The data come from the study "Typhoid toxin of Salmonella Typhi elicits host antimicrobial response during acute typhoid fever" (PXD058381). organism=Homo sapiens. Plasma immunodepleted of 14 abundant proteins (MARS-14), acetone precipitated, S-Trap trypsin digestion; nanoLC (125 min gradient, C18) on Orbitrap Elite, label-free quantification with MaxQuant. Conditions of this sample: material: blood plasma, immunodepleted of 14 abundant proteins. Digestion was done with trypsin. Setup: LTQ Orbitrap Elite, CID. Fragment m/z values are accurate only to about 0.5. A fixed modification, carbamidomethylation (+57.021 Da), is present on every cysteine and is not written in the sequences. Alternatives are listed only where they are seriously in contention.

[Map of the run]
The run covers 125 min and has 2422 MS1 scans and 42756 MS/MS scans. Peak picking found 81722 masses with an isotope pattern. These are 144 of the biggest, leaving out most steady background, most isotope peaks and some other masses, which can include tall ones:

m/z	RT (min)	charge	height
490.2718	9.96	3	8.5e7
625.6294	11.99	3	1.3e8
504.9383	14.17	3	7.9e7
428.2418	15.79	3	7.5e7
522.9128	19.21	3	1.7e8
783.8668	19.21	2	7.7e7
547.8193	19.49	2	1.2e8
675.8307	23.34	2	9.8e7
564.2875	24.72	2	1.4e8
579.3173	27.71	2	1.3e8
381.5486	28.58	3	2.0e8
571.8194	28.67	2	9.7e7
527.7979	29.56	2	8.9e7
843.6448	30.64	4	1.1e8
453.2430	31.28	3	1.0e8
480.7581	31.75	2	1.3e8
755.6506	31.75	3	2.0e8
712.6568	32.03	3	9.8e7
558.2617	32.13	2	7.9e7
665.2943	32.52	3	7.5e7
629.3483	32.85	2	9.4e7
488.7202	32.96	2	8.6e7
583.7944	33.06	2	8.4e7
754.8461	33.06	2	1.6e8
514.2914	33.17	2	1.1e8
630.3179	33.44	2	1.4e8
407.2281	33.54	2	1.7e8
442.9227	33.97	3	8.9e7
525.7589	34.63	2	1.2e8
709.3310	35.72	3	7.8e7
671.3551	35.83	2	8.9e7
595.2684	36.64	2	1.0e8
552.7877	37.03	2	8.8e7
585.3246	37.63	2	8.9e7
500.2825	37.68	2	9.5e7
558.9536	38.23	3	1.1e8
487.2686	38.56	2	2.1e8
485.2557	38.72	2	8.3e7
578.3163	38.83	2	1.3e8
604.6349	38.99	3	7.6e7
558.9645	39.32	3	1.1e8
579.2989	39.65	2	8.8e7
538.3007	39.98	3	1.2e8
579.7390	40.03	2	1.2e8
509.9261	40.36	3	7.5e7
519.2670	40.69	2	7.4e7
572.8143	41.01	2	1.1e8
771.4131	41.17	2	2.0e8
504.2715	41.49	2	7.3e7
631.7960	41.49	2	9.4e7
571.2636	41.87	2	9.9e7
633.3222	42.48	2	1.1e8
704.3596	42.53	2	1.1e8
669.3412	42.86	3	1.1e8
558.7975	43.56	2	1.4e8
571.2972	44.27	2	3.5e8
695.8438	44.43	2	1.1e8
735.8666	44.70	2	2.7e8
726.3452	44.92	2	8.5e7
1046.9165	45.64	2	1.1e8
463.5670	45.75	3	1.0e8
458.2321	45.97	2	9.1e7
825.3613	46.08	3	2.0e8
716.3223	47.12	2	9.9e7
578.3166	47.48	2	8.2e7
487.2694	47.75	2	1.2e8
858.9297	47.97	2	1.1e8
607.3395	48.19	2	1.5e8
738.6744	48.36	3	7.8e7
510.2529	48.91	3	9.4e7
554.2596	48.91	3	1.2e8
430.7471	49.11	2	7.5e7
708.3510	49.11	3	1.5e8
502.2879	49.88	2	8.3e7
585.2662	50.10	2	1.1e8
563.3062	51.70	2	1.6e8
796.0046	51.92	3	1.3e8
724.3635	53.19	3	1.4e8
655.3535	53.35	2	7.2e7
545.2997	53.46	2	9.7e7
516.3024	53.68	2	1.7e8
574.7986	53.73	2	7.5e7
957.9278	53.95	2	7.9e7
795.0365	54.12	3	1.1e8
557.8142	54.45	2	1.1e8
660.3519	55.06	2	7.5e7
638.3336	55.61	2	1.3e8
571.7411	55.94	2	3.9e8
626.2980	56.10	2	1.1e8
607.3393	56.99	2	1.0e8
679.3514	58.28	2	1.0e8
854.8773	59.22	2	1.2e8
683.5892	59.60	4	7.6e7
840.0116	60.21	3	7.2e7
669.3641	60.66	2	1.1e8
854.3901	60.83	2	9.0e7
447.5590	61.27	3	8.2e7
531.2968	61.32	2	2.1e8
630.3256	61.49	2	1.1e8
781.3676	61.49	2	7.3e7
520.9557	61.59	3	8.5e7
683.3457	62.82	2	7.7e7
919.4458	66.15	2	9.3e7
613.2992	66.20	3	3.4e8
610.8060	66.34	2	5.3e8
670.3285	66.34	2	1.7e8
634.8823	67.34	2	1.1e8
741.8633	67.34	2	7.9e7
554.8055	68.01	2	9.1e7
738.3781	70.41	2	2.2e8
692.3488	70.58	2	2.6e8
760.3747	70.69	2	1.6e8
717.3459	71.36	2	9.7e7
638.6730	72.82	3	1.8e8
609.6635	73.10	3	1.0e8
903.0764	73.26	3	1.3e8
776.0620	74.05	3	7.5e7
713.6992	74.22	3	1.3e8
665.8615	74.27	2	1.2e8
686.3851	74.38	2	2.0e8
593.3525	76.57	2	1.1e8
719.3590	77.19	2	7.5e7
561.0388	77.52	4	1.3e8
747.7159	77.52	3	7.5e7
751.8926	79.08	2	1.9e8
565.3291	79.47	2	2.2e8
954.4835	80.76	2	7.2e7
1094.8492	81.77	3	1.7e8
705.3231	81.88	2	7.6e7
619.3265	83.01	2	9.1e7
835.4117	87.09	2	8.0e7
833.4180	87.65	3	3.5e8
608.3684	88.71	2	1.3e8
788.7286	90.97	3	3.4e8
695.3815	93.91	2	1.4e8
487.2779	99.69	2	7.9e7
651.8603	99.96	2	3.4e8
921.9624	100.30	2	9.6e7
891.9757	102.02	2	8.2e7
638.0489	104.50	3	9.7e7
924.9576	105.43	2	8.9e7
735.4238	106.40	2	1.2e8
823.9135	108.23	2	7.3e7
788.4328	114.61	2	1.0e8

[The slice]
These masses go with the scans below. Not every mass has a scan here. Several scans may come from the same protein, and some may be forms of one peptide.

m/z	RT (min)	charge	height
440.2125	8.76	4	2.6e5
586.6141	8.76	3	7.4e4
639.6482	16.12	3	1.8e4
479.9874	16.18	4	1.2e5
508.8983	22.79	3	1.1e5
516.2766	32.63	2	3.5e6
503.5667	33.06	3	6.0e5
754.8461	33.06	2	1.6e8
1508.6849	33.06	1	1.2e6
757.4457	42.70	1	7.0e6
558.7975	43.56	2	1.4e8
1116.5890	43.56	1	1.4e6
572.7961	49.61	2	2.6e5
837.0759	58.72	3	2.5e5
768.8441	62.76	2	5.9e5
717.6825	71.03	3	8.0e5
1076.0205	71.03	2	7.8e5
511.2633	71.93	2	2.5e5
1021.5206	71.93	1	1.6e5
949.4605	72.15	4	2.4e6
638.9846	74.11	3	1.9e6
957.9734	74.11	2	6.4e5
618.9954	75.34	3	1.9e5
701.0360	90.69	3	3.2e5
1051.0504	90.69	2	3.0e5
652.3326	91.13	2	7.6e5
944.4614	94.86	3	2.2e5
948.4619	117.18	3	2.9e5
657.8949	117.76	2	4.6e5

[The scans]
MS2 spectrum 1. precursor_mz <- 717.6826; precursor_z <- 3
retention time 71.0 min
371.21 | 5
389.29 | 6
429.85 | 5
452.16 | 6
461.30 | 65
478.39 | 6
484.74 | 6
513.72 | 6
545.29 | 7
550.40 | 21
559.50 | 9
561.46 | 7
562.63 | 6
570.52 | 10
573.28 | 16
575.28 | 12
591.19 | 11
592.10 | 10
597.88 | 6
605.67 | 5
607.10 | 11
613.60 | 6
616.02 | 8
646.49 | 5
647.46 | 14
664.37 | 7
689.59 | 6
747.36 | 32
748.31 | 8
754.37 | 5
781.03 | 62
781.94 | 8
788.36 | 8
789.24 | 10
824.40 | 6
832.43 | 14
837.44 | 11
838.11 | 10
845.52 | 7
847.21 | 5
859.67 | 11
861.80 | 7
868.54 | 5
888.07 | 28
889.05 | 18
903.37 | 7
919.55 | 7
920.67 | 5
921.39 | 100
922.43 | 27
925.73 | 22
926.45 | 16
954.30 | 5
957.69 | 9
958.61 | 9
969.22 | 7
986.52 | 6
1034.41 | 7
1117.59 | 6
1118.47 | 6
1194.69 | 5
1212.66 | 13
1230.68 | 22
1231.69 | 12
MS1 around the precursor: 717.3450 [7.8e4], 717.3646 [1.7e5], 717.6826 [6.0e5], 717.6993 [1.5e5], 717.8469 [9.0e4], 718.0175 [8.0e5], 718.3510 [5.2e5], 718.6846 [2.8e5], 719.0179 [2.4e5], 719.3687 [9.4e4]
Putative peptide: (fo)-YGQTIRPICLPCTEGTTR
How sure: 85%
Fragment matches: 461.30: y8²⁺, 545.29: y5-H2O, 550.40: b9-H2O²⁺, 559.50: b9²⁺, 573.28: b5-H2O, 591.19: b5, 597.88: y10²⁺, 616.02: b10²⁺, 747.36: b6, 748.31: b6+i, 781.03: y13²⁺, 824.40: y7, 837.44: y14²⁺, 859.67: b14²⁺, 888.07: b15²⁺ or y15²⁺, 903.37: y8-H2O, 921.39: y8, 922.43: y8+i, 957.69: b8, 1034.41: y9, 1117.59: b9, 1194.69: y10, 1212.66: b10-H2O, 1230.68: b10, 1231.69: b10+i

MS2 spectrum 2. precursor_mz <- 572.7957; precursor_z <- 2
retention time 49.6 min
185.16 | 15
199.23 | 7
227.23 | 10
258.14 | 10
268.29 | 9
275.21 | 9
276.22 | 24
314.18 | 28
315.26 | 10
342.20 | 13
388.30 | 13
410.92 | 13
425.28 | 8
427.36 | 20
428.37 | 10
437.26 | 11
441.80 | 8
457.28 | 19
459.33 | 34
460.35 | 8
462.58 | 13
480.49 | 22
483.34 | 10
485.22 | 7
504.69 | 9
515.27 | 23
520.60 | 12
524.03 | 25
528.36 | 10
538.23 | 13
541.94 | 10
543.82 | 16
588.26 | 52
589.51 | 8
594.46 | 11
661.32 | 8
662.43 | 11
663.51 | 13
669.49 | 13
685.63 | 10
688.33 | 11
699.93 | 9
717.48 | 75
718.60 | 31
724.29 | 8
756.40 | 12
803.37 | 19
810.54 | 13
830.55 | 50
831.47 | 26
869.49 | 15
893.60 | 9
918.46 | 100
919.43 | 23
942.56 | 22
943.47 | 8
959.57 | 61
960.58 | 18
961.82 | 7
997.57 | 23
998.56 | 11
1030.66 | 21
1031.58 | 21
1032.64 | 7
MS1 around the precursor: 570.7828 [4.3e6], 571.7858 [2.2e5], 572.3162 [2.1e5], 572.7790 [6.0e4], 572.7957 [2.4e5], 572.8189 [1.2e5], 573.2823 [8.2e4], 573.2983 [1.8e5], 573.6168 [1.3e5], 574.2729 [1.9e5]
Putative peptide: LLDS(fo)LPSDTR
How sure: 75%
Alternatives: LLDSLPS(fo)DTR, 15%
The fragments leave the site open.
Fragment matches, assuming the first: 199.23: a2, 227.23: b2, 276.22: y2, 314.18: a3, 342.20: b3, 457.28: b4, 688.33: y6, 803.37: y7, 869.49: b8, 918.46: y8, 919.43: y8+i, 942.56: a9, 1031.58: y9, 1032.64: y9+i

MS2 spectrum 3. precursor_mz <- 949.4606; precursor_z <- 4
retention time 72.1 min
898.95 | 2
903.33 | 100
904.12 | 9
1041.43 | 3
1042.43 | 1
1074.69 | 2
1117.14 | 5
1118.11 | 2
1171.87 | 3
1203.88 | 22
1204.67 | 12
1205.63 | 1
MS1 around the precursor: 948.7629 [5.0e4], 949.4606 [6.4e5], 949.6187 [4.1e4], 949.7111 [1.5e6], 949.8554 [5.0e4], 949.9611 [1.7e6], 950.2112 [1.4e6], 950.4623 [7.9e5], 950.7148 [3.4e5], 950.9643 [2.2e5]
Putative peptide: ISSDLDGHPVPKQAFTDVATGSLGQGLGAACGM(ox)AYTGK isolated at M+1
How sure: 30%
Fragment matches: 903.33: y8

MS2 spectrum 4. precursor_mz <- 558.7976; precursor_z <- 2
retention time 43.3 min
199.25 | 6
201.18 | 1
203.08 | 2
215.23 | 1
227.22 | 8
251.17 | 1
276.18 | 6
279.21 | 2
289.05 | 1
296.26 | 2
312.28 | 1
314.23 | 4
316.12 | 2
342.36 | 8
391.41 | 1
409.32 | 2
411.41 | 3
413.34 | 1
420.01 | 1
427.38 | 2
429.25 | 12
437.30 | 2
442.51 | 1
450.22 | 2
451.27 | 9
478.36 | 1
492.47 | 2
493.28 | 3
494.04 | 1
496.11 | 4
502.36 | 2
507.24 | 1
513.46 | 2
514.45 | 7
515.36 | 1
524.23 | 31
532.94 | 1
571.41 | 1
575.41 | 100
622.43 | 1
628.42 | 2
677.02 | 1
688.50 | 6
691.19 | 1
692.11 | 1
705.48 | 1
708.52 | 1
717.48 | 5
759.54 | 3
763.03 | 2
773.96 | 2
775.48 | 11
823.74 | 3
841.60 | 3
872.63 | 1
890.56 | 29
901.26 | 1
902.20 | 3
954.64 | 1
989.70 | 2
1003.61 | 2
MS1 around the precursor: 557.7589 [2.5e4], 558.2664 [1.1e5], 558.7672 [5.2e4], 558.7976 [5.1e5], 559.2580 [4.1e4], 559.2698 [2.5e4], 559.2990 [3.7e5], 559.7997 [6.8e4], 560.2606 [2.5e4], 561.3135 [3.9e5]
Putative peptide: LLDSLPSDTR
How sure: 99%
Fragment matches: 199.25: a2, 227.22: b2, 276.18: y2, 314.23: a3, 342.36: b3, 411.41: b4-H2O, 429.25: b4, 502.36: y9²⁺, 514.45: a5, 575.41: y5, 688.50: y6, 775.48: y7, 841.60: b8, 890.56: y8

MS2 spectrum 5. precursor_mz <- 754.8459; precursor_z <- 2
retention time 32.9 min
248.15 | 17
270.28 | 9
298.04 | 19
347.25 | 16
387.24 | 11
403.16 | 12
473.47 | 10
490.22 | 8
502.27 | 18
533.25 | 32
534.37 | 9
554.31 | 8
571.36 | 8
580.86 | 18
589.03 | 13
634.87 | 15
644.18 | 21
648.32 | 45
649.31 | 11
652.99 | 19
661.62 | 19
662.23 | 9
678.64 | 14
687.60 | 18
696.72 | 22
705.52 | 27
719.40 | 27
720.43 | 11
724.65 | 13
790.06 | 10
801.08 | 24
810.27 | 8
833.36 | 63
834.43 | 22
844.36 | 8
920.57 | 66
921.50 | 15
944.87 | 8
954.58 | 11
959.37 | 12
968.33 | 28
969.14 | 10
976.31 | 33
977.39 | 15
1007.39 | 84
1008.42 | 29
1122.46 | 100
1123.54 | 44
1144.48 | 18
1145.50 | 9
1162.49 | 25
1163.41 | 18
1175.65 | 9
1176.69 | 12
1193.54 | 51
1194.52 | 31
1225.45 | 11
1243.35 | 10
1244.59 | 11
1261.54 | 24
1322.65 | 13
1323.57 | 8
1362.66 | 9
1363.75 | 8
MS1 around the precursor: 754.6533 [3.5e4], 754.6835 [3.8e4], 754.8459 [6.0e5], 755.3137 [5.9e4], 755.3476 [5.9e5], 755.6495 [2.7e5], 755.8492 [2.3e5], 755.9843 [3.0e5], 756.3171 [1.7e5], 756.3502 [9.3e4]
Putative peptide: VSEADSSNADWVTK
How sure: 99%
Fragment matches: 248.15: y2, 298.04: b3-H2O, 347.25: y3, 387.24: b4, 502.27: b5, 533.25: y4, 534.37: y4+i, 571.36: b6-H2O, 648.32: y5, 649.31: y5+i, 705.52: y13²⁺, 719.40: y6, 720.43: y6+i, 833.36: y7, 834.43: y7+i, 844.36: b9-NH3, 920.57: y8, 921.50: y8+i, 959.37: b10-NH3, 976.31: b10, 977.39: b10+i, 1007.39: y9, 1008.42: y9+i, 1122.46: y10, 1123.54: y10+i, 1144.48: b11-H2O, 1145.50: b11-H2O+i, 1162.49: b11, 1163.41: b11+i, 1193.54: y11, 1194.52: y11+i, 1244.59: b12-NH3, 1261.54: b12, 1322.65: y12, 1323.57: y12+i, 1362.66: b13, 1363.75: b13+i

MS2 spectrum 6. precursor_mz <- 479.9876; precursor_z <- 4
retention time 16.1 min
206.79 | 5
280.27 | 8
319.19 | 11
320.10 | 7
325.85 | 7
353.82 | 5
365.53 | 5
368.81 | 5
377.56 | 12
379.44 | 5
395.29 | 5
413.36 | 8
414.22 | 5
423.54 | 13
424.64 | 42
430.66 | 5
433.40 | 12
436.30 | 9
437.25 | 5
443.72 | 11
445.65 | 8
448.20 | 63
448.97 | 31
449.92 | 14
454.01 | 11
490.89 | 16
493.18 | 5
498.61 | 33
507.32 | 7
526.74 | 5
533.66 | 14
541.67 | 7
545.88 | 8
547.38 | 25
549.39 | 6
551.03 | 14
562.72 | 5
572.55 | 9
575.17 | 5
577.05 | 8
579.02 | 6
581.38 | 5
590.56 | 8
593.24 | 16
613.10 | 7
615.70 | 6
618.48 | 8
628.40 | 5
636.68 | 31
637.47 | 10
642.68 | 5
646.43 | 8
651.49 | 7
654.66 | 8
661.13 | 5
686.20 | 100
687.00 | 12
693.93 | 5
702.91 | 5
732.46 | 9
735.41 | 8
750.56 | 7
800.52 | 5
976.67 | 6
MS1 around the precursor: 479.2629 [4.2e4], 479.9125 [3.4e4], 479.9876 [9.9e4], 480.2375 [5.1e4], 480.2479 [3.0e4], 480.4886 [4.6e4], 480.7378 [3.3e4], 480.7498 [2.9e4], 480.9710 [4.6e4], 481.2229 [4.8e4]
Putative peptide: RPMKDETHFEVVESGR
How sure: 99%
Fragment matches: 319.19: y3, 424.64: b10³⁺, 448.20: y4, 490.89: b12³⁺, 498.61: b8²⁺, 533.66: b13³⁺, 547.38: y5, 636.68: b10²⁺, 646.43: y6, 686.20: b11²⁺, 702.91: y12²⁺, 735.41: b12²⁺

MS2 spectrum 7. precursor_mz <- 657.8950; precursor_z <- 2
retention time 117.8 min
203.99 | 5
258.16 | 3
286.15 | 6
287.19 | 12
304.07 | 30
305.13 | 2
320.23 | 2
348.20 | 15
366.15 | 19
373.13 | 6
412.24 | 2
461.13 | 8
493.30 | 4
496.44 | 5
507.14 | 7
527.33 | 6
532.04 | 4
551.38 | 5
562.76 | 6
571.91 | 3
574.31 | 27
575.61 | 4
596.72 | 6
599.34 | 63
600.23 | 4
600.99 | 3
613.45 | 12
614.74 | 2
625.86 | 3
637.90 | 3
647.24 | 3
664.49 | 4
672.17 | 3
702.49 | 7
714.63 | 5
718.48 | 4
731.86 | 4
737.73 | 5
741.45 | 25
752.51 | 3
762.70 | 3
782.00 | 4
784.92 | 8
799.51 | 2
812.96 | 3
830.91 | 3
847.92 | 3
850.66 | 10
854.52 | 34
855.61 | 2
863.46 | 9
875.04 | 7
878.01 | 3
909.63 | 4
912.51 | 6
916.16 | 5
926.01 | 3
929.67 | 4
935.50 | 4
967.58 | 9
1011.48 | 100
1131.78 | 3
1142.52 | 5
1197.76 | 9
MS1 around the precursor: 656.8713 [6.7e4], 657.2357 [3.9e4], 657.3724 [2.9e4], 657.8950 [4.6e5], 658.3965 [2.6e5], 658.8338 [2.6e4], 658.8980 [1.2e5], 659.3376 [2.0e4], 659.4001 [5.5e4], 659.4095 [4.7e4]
Putative peptide: (fo)-GYVIIKPLVWV
How sure: 85%
Fragment matches: 286.15: y2-H2O, 287.19: y2-NH3, 304.07: y2, 320.23: a3, 348.20: b3, 461.13: b4, 574.31: b5, 599.34: b10²⁺, 613.45: y5, 702.49: b6, 741.45: y6, 799.51: b7, 854.52: y7, 855.61: y7+i, 912.51: b8, 967.58: y8, 1011.48: b9, 1197.76: b10

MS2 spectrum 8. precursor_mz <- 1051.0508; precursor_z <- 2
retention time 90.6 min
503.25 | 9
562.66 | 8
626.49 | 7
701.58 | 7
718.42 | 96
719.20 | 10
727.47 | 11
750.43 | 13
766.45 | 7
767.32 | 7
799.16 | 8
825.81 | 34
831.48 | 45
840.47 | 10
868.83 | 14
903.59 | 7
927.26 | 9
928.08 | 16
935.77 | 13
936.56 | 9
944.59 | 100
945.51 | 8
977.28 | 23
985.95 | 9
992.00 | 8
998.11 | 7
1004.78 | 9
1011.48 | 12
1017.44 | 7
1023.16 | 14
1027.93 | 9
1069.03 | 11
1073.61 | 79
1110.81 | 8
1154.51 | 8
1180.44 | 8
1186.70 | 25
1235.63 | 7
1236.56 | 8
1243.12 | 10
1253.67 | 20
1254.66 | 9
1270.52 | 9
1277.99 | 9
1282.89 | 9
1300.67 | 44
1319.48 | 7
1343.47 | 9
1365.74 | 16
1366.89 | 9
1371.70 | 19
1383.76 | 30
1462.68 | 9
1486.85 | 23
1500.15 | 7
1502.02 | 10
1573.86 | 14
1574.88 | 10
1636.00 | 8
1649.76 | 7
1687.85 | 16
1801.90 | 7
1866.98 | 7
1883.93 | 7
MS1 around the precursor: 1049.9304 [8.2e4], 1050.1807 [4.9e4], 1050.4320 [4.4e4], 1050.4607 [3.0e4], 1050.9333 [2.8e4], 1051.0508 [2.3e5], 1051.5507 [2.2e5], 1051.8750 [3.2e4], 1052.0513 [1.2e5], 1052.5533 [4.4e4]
Putative peptide: VLSNNSDANLELINTWVAK
How sure: 99%
Fragment matches: 503.25: y4, 718.42: y6, 831.48: y7, 944.59: y8, 945.51: y8+i, 1011.48: b10-NH3, 1073.61: y9, 1186.70: y10, 1253.67: b12-NH3, 1254.66: b12-NH3+i, 1270.52: b12, 1300.67: y11, 1365.74: b13-H2O, 1366.89: b13-H2O+i, 1371.70: y12, 1383.76: b13, 1486.85: y13, 1573.86: y14, 1574.88: y14+i, 1687.85: y15, 1801.90: y16, 1866.98: b17-NH3, 1883.93: b17

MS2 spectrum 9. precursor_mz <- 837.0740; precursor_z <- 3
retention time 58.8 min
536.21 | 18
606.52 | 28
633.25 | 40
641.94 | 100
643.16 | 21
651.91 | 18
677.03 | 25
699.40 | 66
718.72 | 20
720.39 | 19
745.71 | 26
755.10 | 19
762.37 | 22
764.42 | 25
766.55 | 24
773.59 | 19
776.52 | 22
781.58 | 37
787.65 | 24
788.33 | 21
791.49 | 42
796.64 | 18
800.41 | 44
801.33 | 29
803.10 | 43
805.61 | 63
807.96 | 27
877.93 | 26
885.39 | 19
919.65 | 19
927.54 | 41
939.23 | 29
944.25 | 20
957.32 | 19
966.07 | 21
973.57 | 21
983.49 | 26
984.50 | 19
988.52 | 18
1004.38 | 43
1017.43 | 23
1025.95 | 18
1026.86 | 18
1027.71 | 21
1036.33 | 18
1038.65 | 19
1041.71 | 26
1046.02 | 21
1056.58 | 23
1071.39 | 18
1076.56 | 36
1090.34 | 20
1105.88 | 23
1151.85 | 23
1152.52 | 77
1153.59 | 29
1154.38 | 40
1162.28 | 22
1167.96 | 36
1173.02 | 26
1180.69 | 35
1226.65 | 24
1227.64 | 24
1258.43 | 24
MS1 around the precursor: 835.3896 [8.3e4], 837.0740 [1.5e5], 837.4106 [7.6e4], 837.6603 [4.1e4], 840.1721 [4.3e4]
Putative peptide: not identified

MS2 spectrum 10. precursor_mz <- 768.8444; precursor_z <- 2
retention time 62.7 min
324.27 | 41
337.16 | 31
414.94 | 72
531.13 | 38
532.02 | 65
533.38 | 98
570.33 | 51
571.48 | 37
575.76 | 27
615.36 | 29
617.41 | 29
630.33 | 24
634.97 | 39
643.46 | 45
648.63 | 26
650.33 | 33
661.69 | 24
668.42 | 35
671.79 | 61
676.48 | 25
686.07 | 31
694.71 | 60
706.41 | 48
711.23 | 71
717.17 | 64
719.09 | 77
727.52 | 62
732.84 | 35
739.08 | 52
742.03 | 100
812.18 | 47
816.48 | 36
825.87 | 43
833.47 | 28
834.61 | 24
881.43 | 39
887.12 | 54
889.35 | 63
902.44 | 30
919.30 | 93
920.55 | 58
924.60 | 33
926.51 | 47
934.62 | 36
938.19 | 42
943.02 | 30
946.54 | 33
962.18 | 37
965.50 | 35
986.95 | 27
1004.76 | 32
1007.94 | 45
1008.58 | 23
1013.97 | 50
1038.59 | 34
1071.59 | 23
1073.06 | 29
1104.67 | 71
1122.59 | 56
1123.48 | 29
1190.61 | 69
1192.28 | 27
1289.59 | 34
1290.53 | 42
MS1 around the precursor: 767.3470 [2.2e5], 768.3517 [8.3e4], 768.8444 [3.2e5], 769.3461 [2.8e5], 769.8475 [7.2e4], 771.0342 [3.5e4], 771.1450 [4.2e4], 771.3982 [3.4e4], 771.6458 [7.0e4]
Compared with scan 5, this peptide measures about 28.00 Da heavier. Recurring here: that scan's y4, y5, y7, y8 and y10. Moved by the same mass: that scan's b11 to 1190.61, b12 to 1289.59.
Putative peptide: (fo)-VSEADSSNADWVTK
How sure: 75%
Alternatives: VS(fo)EADSSNADWVTK, 10%
The fragments leave the site open.
Fragment matches, assuming the first: 533.38: y4, 617.41: b6, 630.33: y5-H2O, 648.63: y5, 661.69: y12²⁺, 833.47: y7, 889.35: b9, 902.44: y8-H2O, 920.55: y8, 1122.59: y10, 1123.48: y10+i, 1190.61: b11, 1289.59: b12

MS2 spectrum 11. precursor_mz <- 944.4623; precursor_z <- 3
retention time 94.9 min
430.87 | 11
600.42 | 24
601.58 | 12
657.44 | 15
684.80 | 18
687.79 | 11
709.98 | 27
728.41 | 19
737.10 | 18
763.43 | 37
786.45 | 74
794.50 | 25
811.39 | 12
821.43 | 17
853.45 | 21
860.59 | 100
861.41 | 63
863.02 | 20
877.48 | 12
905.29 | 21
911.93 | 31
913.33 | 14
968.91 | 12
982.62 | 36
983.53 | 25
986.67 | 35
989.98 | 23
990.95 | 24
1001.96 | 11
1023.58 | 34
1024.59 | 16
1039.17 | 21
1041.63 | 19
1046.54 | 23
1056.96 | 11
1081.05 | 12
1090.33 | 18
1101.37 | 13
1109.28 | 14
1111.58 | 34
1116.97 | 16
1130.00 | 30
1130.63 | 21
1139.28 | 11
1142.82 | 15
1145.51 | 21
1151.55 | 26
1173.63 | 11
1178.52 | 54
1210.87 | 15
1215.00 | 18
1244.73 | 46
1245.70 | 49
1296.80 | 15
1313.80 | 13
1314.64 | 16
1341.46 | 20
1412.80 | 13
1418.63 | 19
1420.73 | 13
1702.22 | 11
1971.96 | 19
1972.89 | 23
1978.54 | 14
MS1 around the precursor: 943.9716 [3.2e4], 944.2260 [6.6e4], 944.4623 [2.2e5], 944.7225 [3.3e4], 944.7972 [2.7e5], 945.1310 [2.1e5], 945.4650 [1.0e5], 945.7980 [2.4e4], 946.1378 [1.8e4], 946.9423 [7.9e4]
Putative peptide: LLQEGQALEYVCP(ox)SGFYPYPVQTR
How sure: 40%
Fragment matches: 430.87: y7²⁺, 600.42: y5, 601.58: y5+i, 763.43: y6, 794.50: y13²⁺, 853.45: b8, 860.59: y7, 861.41: y7+i, 905.29: b16²⁺, 982.62: b9, 983.53: b9+i, 986.67: b17²⁺, 989.98: y16²⁺, 1023.58: y8, 1024.59: y8+i, 1046.54: y17²⁺, 1116.97: b19²⁺, 1215.00: b21²⁺, 1244.73: b11, 1296.80: y11-H2O, 1314.64: y11, 1971.96: b17, 1972.89: b17+i

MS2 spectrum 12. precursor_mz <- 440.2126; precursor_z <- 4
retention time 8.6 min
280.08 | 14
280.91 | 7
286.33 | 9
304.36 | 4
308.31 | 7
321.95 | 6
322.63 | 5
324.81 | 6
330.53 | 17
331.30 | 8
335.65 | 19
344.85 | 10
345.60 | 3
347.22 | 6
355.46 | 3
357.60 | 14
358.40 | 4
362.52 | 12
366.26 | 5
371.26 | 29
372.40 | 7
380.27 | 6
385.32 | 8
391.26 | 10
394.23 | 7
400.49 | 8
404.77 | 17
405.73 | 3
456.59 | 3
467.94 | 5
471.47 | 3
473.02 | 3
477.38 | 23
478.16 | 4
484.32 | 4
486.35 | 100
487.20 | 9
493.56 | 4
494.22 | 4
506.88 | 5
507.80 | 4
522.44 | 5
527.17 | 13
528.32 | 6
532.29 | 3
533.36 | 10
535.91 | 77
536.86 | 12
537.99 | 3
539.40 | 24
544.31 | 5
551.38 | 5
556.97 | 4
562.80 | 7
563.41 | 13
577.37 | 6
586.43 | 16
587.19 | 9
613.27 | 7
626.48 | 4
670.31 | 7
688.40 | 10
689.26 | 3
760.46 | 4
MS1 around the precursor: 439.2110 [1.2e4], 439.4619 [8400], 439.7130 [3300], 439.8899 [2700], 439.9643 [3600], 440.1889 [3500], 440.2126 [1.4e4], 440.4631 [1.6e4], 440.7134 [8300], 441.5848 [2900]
Putative peptide: AAHCFTVDDKEHSIK
How sure: 99%
Fragment matches: 280.08: b3, 286.33: y7³⁺, 344.85: b6²⁺, 347.22: y3, 357.60: y9³⁺, 371.26: y6²⁺, 385.32: b7-H2O²⁺ or y10-H2O³⁺, 477.38: y8-H2O²⁺, 484.32: y4, 486.35: y8²⁺, 535.91: y9²⁺, 539.40: y13³⁺, 586.43: y10²⁺, 613.27: y5, 688.40: b6, 689.26: b6+i

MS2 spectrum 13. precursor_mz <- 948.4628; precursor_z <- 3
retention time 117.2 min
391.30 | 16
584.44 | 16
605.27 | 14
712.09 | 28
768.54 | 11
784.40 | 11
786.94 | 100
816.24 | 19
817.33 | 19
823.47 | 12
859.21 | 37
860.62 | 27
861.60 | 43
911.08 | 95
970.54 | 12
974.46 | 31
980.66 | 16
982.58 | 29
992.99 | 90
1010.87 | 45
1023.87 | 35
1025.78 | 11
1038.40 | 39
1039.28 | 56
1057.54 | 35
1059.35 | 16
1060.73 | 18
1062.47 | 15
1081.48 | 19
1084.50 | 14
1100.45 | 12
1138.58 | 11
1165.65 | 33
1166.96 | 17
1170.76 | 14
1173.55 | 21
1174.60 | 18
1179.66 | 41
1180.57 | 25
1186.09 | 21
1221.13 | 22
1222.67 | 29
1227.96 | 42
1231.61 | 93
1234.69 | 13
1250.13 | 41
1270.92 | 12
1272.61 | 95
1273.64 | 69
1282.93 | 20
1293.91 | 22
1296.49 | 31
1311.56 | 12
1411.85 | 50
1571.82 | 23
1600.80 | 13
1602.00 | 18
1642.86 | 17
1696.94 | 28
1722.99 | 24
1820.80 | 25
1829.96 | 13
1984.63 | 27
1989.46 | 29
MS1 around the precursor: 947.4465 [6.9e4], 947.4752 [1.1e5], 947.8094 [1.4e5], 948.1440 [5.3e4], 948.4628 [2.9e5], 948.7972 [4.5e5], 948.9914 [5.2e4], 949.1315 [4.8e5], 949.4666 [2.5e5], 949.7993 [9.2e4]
Putative peptide: (fo)-LLQEGQALEYVCPSGFYPYPVQTR
How sure: 30%
Fragment matches: 768.54: b7, 860.62: y7, 911.08: b16²⁺, 1010.87: b9, 1023.87: y8, 1166.96: y20²⁺, 1170.76: y9, 1227.96: y10, 1411.85: y12, 1571.82: y13

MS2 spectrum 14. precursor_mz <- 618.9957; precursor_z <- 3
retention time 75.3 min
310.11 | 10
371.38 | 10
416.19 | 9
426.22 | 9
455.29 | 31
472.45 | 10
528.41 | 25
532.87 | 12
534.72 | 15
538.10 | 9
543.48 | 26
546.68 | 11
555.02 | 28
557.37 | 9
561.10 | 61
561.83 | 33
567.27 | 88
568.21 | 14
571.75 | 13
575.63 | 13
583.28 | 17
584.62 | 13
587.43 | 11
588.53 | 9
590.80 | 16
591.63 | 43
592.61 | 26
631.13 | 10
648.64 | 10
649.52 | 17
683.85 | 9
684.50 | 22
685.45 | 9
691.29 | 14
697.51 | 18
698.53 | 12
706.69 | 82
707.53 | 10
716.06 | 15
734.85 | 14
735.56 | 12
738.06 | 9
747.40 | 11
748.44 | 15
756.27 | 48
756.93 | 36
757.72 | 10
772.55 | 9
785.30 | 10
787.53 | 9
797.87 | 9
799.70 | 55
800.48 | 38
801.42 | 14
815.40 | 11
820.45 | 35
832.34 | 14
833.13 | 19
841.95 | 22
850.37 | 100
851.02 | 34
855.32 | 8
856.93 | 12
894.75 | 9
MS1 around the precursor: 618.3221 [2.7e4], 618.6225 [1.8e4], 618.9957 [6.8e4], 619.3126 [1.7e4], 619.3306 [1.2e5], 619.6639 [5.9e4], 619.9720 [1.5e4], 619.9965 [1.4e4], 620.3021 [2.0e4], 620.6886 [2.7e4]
Putative peptide: GVTSVS(fo)QIFHSPDLAIR
How sure: 80%
Alternatives: GVTSVSQIFHS(fo)PDLAIR, 10%
The fragments leave the site open.
Fragment matches, assuming the first: 426.22: b5-H2O, 472.45: y4, 528.41: y9²⁺, 567.27: y15³⁺, 587.43: y5, 684.50: y6, 685.45: y6+i, 706.69: y12²⁺, 756.27: y13²⁺, 799.70: y14²⁺, 850.37: y15²⁺

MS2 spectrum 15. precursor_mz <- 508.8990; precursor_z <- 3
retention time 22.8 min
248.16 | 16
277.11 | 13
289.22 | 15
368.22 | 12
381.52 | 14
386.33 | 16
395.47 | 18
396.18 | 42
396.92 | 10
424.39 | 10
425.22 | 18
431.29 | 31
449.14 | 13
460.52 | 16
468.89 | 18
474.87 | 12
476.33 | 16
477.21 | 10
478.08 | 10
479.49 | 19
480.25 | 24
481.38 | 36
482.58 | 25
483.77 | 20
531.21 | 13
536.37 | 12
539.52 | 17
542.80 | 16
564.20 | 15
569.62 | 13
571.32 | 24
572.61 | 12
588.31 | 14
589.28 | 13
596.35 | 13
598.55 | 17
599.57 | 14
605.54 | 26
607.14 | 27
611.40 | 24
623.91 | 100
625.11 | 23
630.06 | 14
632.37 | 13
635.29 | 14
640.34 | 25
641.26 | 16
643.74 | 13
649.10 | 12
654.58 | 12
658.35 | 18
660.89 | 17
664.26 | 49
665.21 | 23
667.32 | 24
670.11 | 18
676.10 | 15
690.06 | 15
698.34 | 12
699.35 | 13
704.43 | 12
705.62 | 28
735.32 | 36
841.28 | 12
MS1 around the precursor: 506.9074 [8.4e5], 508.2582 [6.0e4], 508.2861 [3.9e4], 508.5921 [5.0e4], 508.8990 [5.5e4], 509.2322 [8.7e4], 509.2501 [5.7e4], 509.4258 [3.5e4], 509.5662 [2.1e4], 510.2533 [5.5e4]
Relative to scan 5, the neutral mass is about 16.00 Da heavier. Recurring here: scan 5's y2. Moved by the same mass: that scan's y5 to 664.26, y6 to 735.32.
Putative peptide: VSEADSSNADW(ox)VTK
How sure: 70%
Fragment matches: 248.16: y2, 425.22: y7²⁺, 431.29: b9²⁺, 468.89: y8²⁺, 605.54: y11²⁺, 664.26: y5, 665.21: y5+i, 670.11: y12²⁺, 690.06: b13²⁺, 735.32: y6

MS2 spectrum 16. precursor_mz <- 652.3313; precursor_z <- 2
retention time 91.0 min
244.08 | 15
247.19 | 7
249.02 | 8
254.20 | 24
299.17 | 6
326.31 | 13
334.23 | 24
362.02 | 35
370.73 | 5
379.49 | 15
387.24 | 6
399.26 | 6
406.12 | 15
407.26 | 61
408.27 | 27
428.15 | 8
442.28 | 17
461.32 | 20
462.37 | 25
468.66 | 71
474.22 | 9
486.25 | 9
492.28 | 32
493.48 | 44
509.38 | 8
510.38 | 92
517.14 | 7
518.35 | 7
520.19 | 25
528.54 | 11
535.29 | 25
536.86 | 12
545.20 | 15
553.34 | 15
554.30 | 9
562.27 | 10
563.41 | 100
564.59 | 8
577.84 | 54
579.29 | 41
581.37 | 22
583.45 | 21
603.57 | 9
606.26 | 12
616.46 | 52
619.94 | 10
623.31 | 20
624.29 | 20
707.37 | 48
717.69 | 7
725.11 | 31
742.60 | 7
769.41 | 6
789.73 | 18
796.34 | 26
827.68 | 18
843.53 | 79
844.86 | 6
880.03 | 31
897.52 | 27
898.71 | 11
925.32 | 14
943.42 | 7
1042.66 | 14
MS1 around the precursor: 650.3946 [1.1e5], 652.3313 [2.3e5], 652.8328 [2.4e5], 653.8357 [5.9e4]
Putative peptide: (fo)-YGLVTYATYPK
How sure: 85%
Fragment matches: 244.08: y2, 249.02: b2, 334.23: a3, 362.02: b3, 407.26: y3, 461.32: b4, 528.54: y9²⁺, 562.27: b5, 579.29: y5, 707.37: b6-H2O, 725.11: b6, 742.60: y6, 796.34: b7, 843.53: y7, 897.52: b8, 898.71: b8+i

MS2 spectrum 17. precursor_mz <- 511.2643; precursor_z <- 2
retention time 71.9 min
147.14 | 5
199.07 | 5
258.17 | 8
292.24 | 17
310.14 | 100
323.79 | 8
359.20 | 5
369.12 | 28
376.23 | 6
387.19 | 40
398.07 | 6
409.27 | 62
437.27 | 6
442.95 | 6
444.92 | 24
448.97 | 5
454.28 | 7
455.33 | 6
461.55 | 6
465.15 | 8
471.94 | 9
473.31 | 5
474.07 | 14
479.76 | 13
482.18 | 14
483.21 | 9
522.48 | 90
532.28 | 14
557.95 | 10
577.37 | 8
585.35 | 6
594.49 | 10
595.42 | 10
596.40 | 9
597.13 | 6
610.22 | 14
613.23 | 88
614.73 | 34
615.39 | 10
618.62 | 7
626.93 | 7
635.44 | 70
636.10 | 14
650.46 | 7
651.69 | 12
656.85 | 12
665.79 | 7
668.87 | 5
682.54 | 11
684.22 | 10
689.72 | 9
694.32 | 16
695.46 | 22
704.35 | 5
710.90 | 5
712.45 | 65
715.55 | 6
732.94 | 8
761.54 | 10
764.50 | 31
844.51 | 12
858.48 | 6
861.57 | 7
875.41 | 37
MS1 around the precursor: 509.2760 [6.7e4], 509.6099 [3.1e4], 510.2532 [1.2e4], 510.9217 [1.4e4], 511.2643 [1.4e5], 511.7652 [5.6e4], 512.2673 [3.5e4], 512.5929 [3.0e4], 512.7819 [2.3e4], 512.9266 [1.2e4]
Putative peptide: (fo)-DNELLVYK
How sure: 85%
Fragment matches: 147.14: y1, 258.17: b2, 292.24: y2-H2O, 310.14: y2, 359.20: a3, 369.12: b3-H2O, 387.19: b3, 409.27: y3, 482.18: b4-H2O, 522.48: y4, 585.35: a5, 613.23: b5, 635.44: y5, 694.32: b6-H2O, 695.46: b6-NH3, 712.45: b6, 764.50: y6, 858.48: b7-NH3, 861.57: y7-NH3, 875.41: b7

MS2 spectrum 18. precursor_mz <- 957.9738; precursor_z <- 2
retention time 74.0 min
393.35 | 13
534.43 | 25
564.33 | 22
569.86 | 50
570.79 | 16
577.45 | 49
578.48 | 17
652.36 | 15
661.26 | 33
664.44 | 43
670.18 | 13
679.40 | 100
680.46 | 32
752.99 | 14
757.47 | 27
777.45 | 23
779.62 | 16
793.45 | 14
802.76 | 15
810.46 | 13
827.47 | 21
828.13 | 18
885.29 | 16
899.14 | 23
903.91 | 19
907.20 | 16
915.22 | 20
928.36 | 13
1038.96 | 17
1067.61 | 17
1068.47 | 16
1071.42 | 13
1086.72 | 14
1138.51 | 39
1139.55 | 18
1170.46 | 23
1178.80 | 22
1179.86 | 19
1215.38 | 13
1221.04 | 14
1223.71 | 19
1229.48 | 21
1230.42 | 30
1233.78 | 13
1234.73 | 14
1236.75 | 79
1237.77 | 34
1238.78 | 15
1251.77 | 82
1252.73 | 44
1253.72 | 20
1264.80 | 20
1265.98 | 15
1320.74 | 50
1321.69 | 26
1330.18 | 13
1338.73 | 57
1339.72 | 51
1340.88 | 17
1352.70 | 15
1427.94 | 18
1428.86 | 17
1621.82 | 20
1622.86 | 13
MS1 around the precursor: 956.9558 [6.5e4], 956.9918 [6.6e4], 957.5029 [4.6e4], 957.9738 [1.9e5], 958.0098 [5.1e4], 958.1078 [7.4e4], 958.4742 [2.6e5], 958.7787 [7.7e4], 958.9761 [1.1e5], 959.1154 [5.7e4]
Putative peptide: (fo)-HRLEDMEQALSPSVFK
How sure: 85%
Fragment matches: 393.35: y3, 534.43: b8²⁺, 564.33: b4, 569.86: b9²⁺, 577.45: y5, 578.48: y5+i, 664.44: y6, 679.40: b5, 680.46: b5+i, 777.45: y7, 793.45: b6-NH3, 810.46: b6, 1067.61: b8, 1138.51: b9, 1139.55: b9+i, 1223.71: a10, 1234.73: b10-NH3, 1236.75: y11, 1237.77: y11+i, 1251.77: b10, 1252.73: b10+i, 1320.74: b11-H2O, 1338.73: b11, 1339.72: b11+i, 1621.82: b14, 1622.86: b14+i

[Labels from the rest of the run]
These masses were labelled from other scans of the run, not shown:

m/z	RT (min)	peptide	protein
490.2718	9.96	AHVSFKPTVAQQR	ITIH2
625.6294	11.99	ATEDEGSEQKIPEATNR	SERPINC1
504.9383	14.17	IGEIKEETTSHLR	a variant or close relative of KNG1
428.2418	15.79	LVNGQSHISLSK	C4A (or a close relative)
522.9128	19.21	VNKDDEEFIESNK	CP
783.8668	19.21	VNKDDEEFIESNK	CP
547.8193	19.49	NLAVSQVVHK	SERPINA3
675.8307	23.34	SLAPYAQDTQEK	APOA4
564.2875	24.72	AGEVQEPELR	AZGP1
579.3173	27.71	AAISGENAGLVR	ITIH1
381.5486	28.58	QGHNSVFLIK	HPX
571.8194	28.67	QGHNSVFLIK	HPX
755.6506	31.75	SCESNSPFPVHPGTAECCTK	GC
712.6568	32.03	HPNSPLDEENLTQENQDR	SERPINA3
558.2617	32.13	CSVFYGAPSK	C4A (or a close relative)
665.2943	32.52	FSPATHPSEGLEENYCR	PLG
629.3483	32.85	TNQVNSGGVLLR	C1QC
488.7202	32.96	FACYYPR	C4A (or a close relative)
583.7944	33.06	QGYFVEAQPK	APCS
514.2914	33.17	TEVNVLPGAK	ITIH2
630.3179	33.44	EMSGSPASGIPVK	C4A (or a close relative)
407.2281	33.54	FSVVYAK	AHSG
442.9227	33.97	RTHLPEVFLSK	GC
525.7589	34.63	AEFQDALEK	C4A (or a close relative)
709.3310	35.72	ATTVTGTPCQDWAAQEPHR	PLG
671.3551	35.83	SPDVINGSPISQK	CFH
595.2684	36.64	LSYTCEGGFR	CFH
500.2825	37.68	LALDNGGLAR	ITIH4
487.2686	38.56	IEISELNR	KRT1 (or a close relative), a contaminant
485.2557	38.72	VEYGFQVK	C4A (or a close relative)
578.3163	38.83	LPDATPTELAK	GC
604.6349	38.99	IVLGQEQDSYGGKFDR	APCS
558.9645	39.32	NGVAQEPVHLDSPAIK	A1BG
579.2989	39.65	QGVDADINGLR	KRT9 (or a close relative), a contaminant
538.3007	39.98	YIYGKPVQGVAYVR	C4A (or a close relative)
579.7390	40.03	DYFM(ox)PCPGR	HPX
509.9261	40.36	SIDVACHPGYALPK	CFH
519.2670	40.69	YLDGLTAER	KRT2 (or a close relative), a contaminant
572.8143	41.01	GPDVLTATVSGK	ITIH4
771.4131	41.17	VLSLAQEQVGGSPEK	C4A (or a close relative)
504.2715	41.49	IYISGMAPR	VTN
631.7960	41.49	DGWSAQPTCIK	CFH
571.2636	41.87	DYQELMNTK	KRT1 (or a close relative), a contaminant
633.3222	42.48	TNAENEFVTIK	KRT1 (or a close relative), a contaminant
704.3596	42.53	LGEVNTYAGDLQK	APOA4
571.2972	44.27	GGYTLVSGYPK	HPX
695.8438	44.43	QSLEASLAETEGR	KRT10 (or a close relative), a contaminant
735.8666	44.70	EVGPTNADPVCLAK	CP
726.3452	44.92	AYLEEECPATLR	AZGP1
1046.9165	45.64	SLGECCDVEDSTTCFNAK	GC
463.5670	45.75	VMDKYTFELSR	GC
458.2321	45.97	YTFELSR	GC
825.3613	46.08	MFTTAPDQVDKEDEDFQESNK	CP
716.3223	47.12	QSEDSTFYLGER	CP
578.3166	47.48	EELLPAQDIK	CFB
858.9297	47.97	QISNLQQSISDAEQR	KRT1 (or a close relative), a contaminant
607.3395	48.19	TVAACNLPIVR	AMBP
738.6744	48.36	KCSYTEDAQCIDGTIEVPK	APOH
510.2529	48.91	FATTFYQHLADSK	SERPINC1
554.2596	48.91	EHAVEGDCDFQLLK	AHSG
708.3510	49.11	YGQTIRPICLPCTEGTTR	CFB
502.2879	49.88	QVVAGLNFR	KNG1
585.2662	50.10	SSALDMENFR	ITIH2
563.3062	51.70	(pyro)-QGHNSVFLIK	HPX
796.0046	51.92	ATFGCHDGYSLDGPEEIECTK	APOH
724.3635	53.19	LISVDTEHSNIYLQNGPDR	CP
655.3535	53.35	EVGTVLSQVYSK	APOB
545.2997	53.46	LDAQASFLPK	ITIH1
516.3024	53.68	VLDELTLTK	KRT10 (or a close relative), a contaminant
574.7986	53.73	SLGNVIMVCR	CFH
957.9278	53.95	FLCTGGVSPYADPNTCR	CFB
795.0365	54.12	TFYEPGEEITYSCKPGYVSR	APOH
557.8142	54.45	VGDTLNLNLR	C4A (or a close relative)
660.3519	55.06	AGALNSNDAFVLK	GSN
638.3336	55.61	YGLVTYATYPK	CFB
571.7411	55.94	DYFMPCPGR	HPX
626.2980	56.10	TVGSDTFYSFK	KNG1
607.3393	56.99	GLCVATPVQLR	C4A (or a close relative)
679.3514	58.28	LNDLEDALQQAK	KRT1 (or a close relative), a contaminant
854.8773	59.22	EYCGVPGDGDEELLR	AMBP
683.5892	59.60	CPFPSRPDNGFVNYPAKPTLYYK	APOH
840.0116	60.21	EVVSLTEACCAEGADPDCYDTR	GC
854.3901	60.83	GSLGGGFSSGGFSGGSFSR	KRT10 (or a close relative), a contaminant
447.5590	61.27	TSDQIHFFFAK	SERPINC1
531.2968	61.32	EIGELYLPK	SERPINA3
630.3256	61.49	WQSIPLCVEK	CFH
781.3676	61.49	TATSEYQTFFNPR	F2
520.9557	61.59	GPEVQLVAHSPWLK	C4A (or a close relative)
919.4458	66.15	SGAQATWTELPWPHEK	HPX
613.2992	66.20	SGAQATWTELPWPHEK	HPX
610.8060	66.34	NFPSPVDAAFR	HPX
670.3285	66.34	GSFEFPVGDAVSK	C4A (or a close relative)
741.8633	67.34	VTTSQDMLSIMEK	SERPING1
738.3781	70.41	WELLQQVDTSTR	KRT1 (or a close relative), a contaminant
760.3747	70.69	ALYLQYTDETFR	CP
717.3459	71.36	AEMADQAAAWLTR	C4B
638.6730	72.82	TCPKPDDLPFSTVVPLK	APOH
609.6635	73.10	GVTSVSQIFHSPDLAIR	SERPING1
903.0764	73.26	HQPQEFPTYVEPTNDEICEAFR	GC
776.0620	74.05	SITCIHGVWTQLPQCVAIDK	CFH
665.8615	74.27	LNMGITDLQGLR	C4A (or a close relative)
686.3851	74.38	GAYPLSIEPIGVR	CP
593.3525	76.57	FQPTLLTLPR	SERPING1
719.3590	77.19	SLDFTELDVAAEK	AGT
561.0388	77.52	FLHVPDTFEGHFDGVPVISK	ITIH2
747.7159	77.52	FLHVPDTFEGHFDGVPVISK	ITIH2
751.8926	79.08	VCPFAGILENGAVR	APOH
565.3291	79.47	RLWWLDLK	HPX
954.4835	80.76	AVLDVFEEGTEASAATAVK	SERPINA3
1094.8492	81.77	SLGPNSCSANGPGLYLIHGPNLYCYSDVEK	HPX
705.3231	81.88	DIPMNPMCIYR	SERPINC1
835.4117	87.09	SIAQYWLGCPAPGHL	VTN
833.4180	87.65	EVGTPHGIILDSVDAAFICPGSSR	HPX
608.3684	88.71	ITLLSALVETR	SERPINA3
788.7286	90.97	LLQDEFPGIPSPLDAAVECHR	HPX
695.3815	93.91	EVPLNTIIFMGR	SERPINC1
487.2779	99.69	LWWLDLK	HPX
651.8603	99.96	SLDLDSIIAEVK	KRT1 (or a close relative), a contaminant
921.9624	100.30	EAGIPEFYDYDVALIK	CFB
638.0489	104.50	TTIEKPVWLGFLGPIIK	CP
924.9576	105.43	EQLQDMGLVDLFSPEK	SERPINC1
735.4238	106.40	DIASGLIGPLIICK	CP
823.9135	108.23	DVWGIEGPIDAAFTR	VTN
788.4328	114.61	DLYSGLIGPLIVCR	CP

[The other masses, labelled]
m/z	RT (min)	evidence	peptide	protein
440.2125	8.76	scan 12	AAHCFTVDDKEHSIK	CFB
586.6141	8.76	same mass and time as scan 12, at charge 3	AAHCFTVDDKEHSIK	CFB
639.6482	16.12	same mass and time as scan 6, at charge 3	RPMKDETHFEVVESGR	VWF
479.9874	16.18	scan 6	RPMKDETHFEVVESGR	VWF
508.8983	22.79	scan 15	VSEADSSNADW(ox)VTK (uncertain)	CFB, if the peptide is right
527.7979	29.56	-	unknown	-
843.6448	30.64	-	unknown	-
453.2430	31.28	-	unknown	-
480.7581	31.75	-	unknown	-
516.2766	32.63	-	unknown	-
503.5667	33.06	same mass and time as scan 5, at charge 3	VSEADSSNADWVTK	CFB
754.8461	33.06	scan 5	VSEADSSNADWVTK	CFB
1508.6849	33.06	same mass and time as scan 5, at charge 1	VSEADSSNADWVTK	CFB
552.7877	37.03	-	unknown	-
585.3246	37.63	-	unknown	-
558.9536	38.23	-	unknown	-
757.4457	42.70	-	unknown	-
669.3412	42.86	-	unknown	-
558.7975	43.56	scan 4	LLDSLPSDTR	SERPING1
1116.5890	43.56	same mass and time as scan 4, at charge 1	LLDSLPSDTR	SERPING1
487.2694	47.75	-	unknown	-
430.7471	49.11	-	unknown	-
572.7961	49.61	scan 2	LLDS(fo)LPSDTR (site uncertain)	SERPING1
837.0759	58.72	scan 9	unknown	-
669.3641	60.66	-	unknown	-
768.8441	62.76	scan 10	(fo)-VSEADSSNADWVTK (site uncertain)	CFB
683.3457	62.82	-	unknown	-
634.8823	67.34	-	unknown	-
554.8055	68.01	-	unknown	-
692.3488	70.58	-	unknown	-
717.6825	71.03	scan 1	(fo)-YGQTIRPICLPCTEGTTR	CFB
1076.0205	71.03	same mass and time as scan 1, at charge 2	(fo)-YGQTIRPICLPCTEGTTR	CFB
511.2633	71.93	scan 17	(fo)-DNELLVYK	APCS
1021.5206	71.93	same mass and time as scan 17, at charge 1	(fo)-DNELLVYK	APCS
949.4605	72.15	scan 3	ISSDLDGHPVPKQAFTDVATGSLGQGLGAACGM(ox)AYTGK isolated at M+1 (only a guess)	TKT, if the peptide is right
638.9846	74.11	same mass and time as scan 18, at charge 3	(fo)-HRLEDMEQALSPSVFK	SERPING1
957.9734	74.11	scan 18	(fo)-HRLEDMEQALSPSVFK	SERPING1
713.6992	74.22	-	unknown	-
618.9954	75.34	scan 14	GVTSVS(fo)QIFHSPDLAIR (site uncertain)	SERPING1
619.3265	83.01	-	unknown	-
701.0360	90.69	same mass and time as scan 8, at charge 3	VLSNNSDANLELINTWVAK	SERPING1
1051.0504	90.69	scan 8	VLSNNSDANLELINTWVAK	SERPING1
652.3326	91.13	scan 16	(fo)-YGLVTYATYPK	CFB
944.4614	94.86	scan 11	LLQEGQALEYVCP(ox)SGFYPYPVQTR (only a guess)	CFB, if the peptide is right
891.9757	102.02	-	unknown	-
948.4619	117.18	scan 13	(fo)-LLQEGQALEYVCPSGFYPYPVQTR (only a guess)	CFB, if the peptide is right
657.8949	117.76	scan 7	(fo)-GYVIIKPLVWV	APCS

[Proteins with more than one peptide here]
- Scans 1, 5, 10, 12 and 16: 4 peptides of Complement factor B (CFB, P00751). These scans cover residues 309-319, 324-337, 524-538 and 588-605 of its 764 residues. Scans 11, 13 and 15 may belong here too.
- Scans 2, 4, 8, 14 and 18: 4 peptides of Plasma protease C1 inhibitor (SERPING1, P05155). These scans cover residues 217-233, 250-268, 277-286 and 365-380 of its 500 residues.
- Scans 7 and 17: 2 peptides of Serum amyloid P-component (APCS, P02743). These scans cover residues 77-84 and 213-223 of its 223 residues.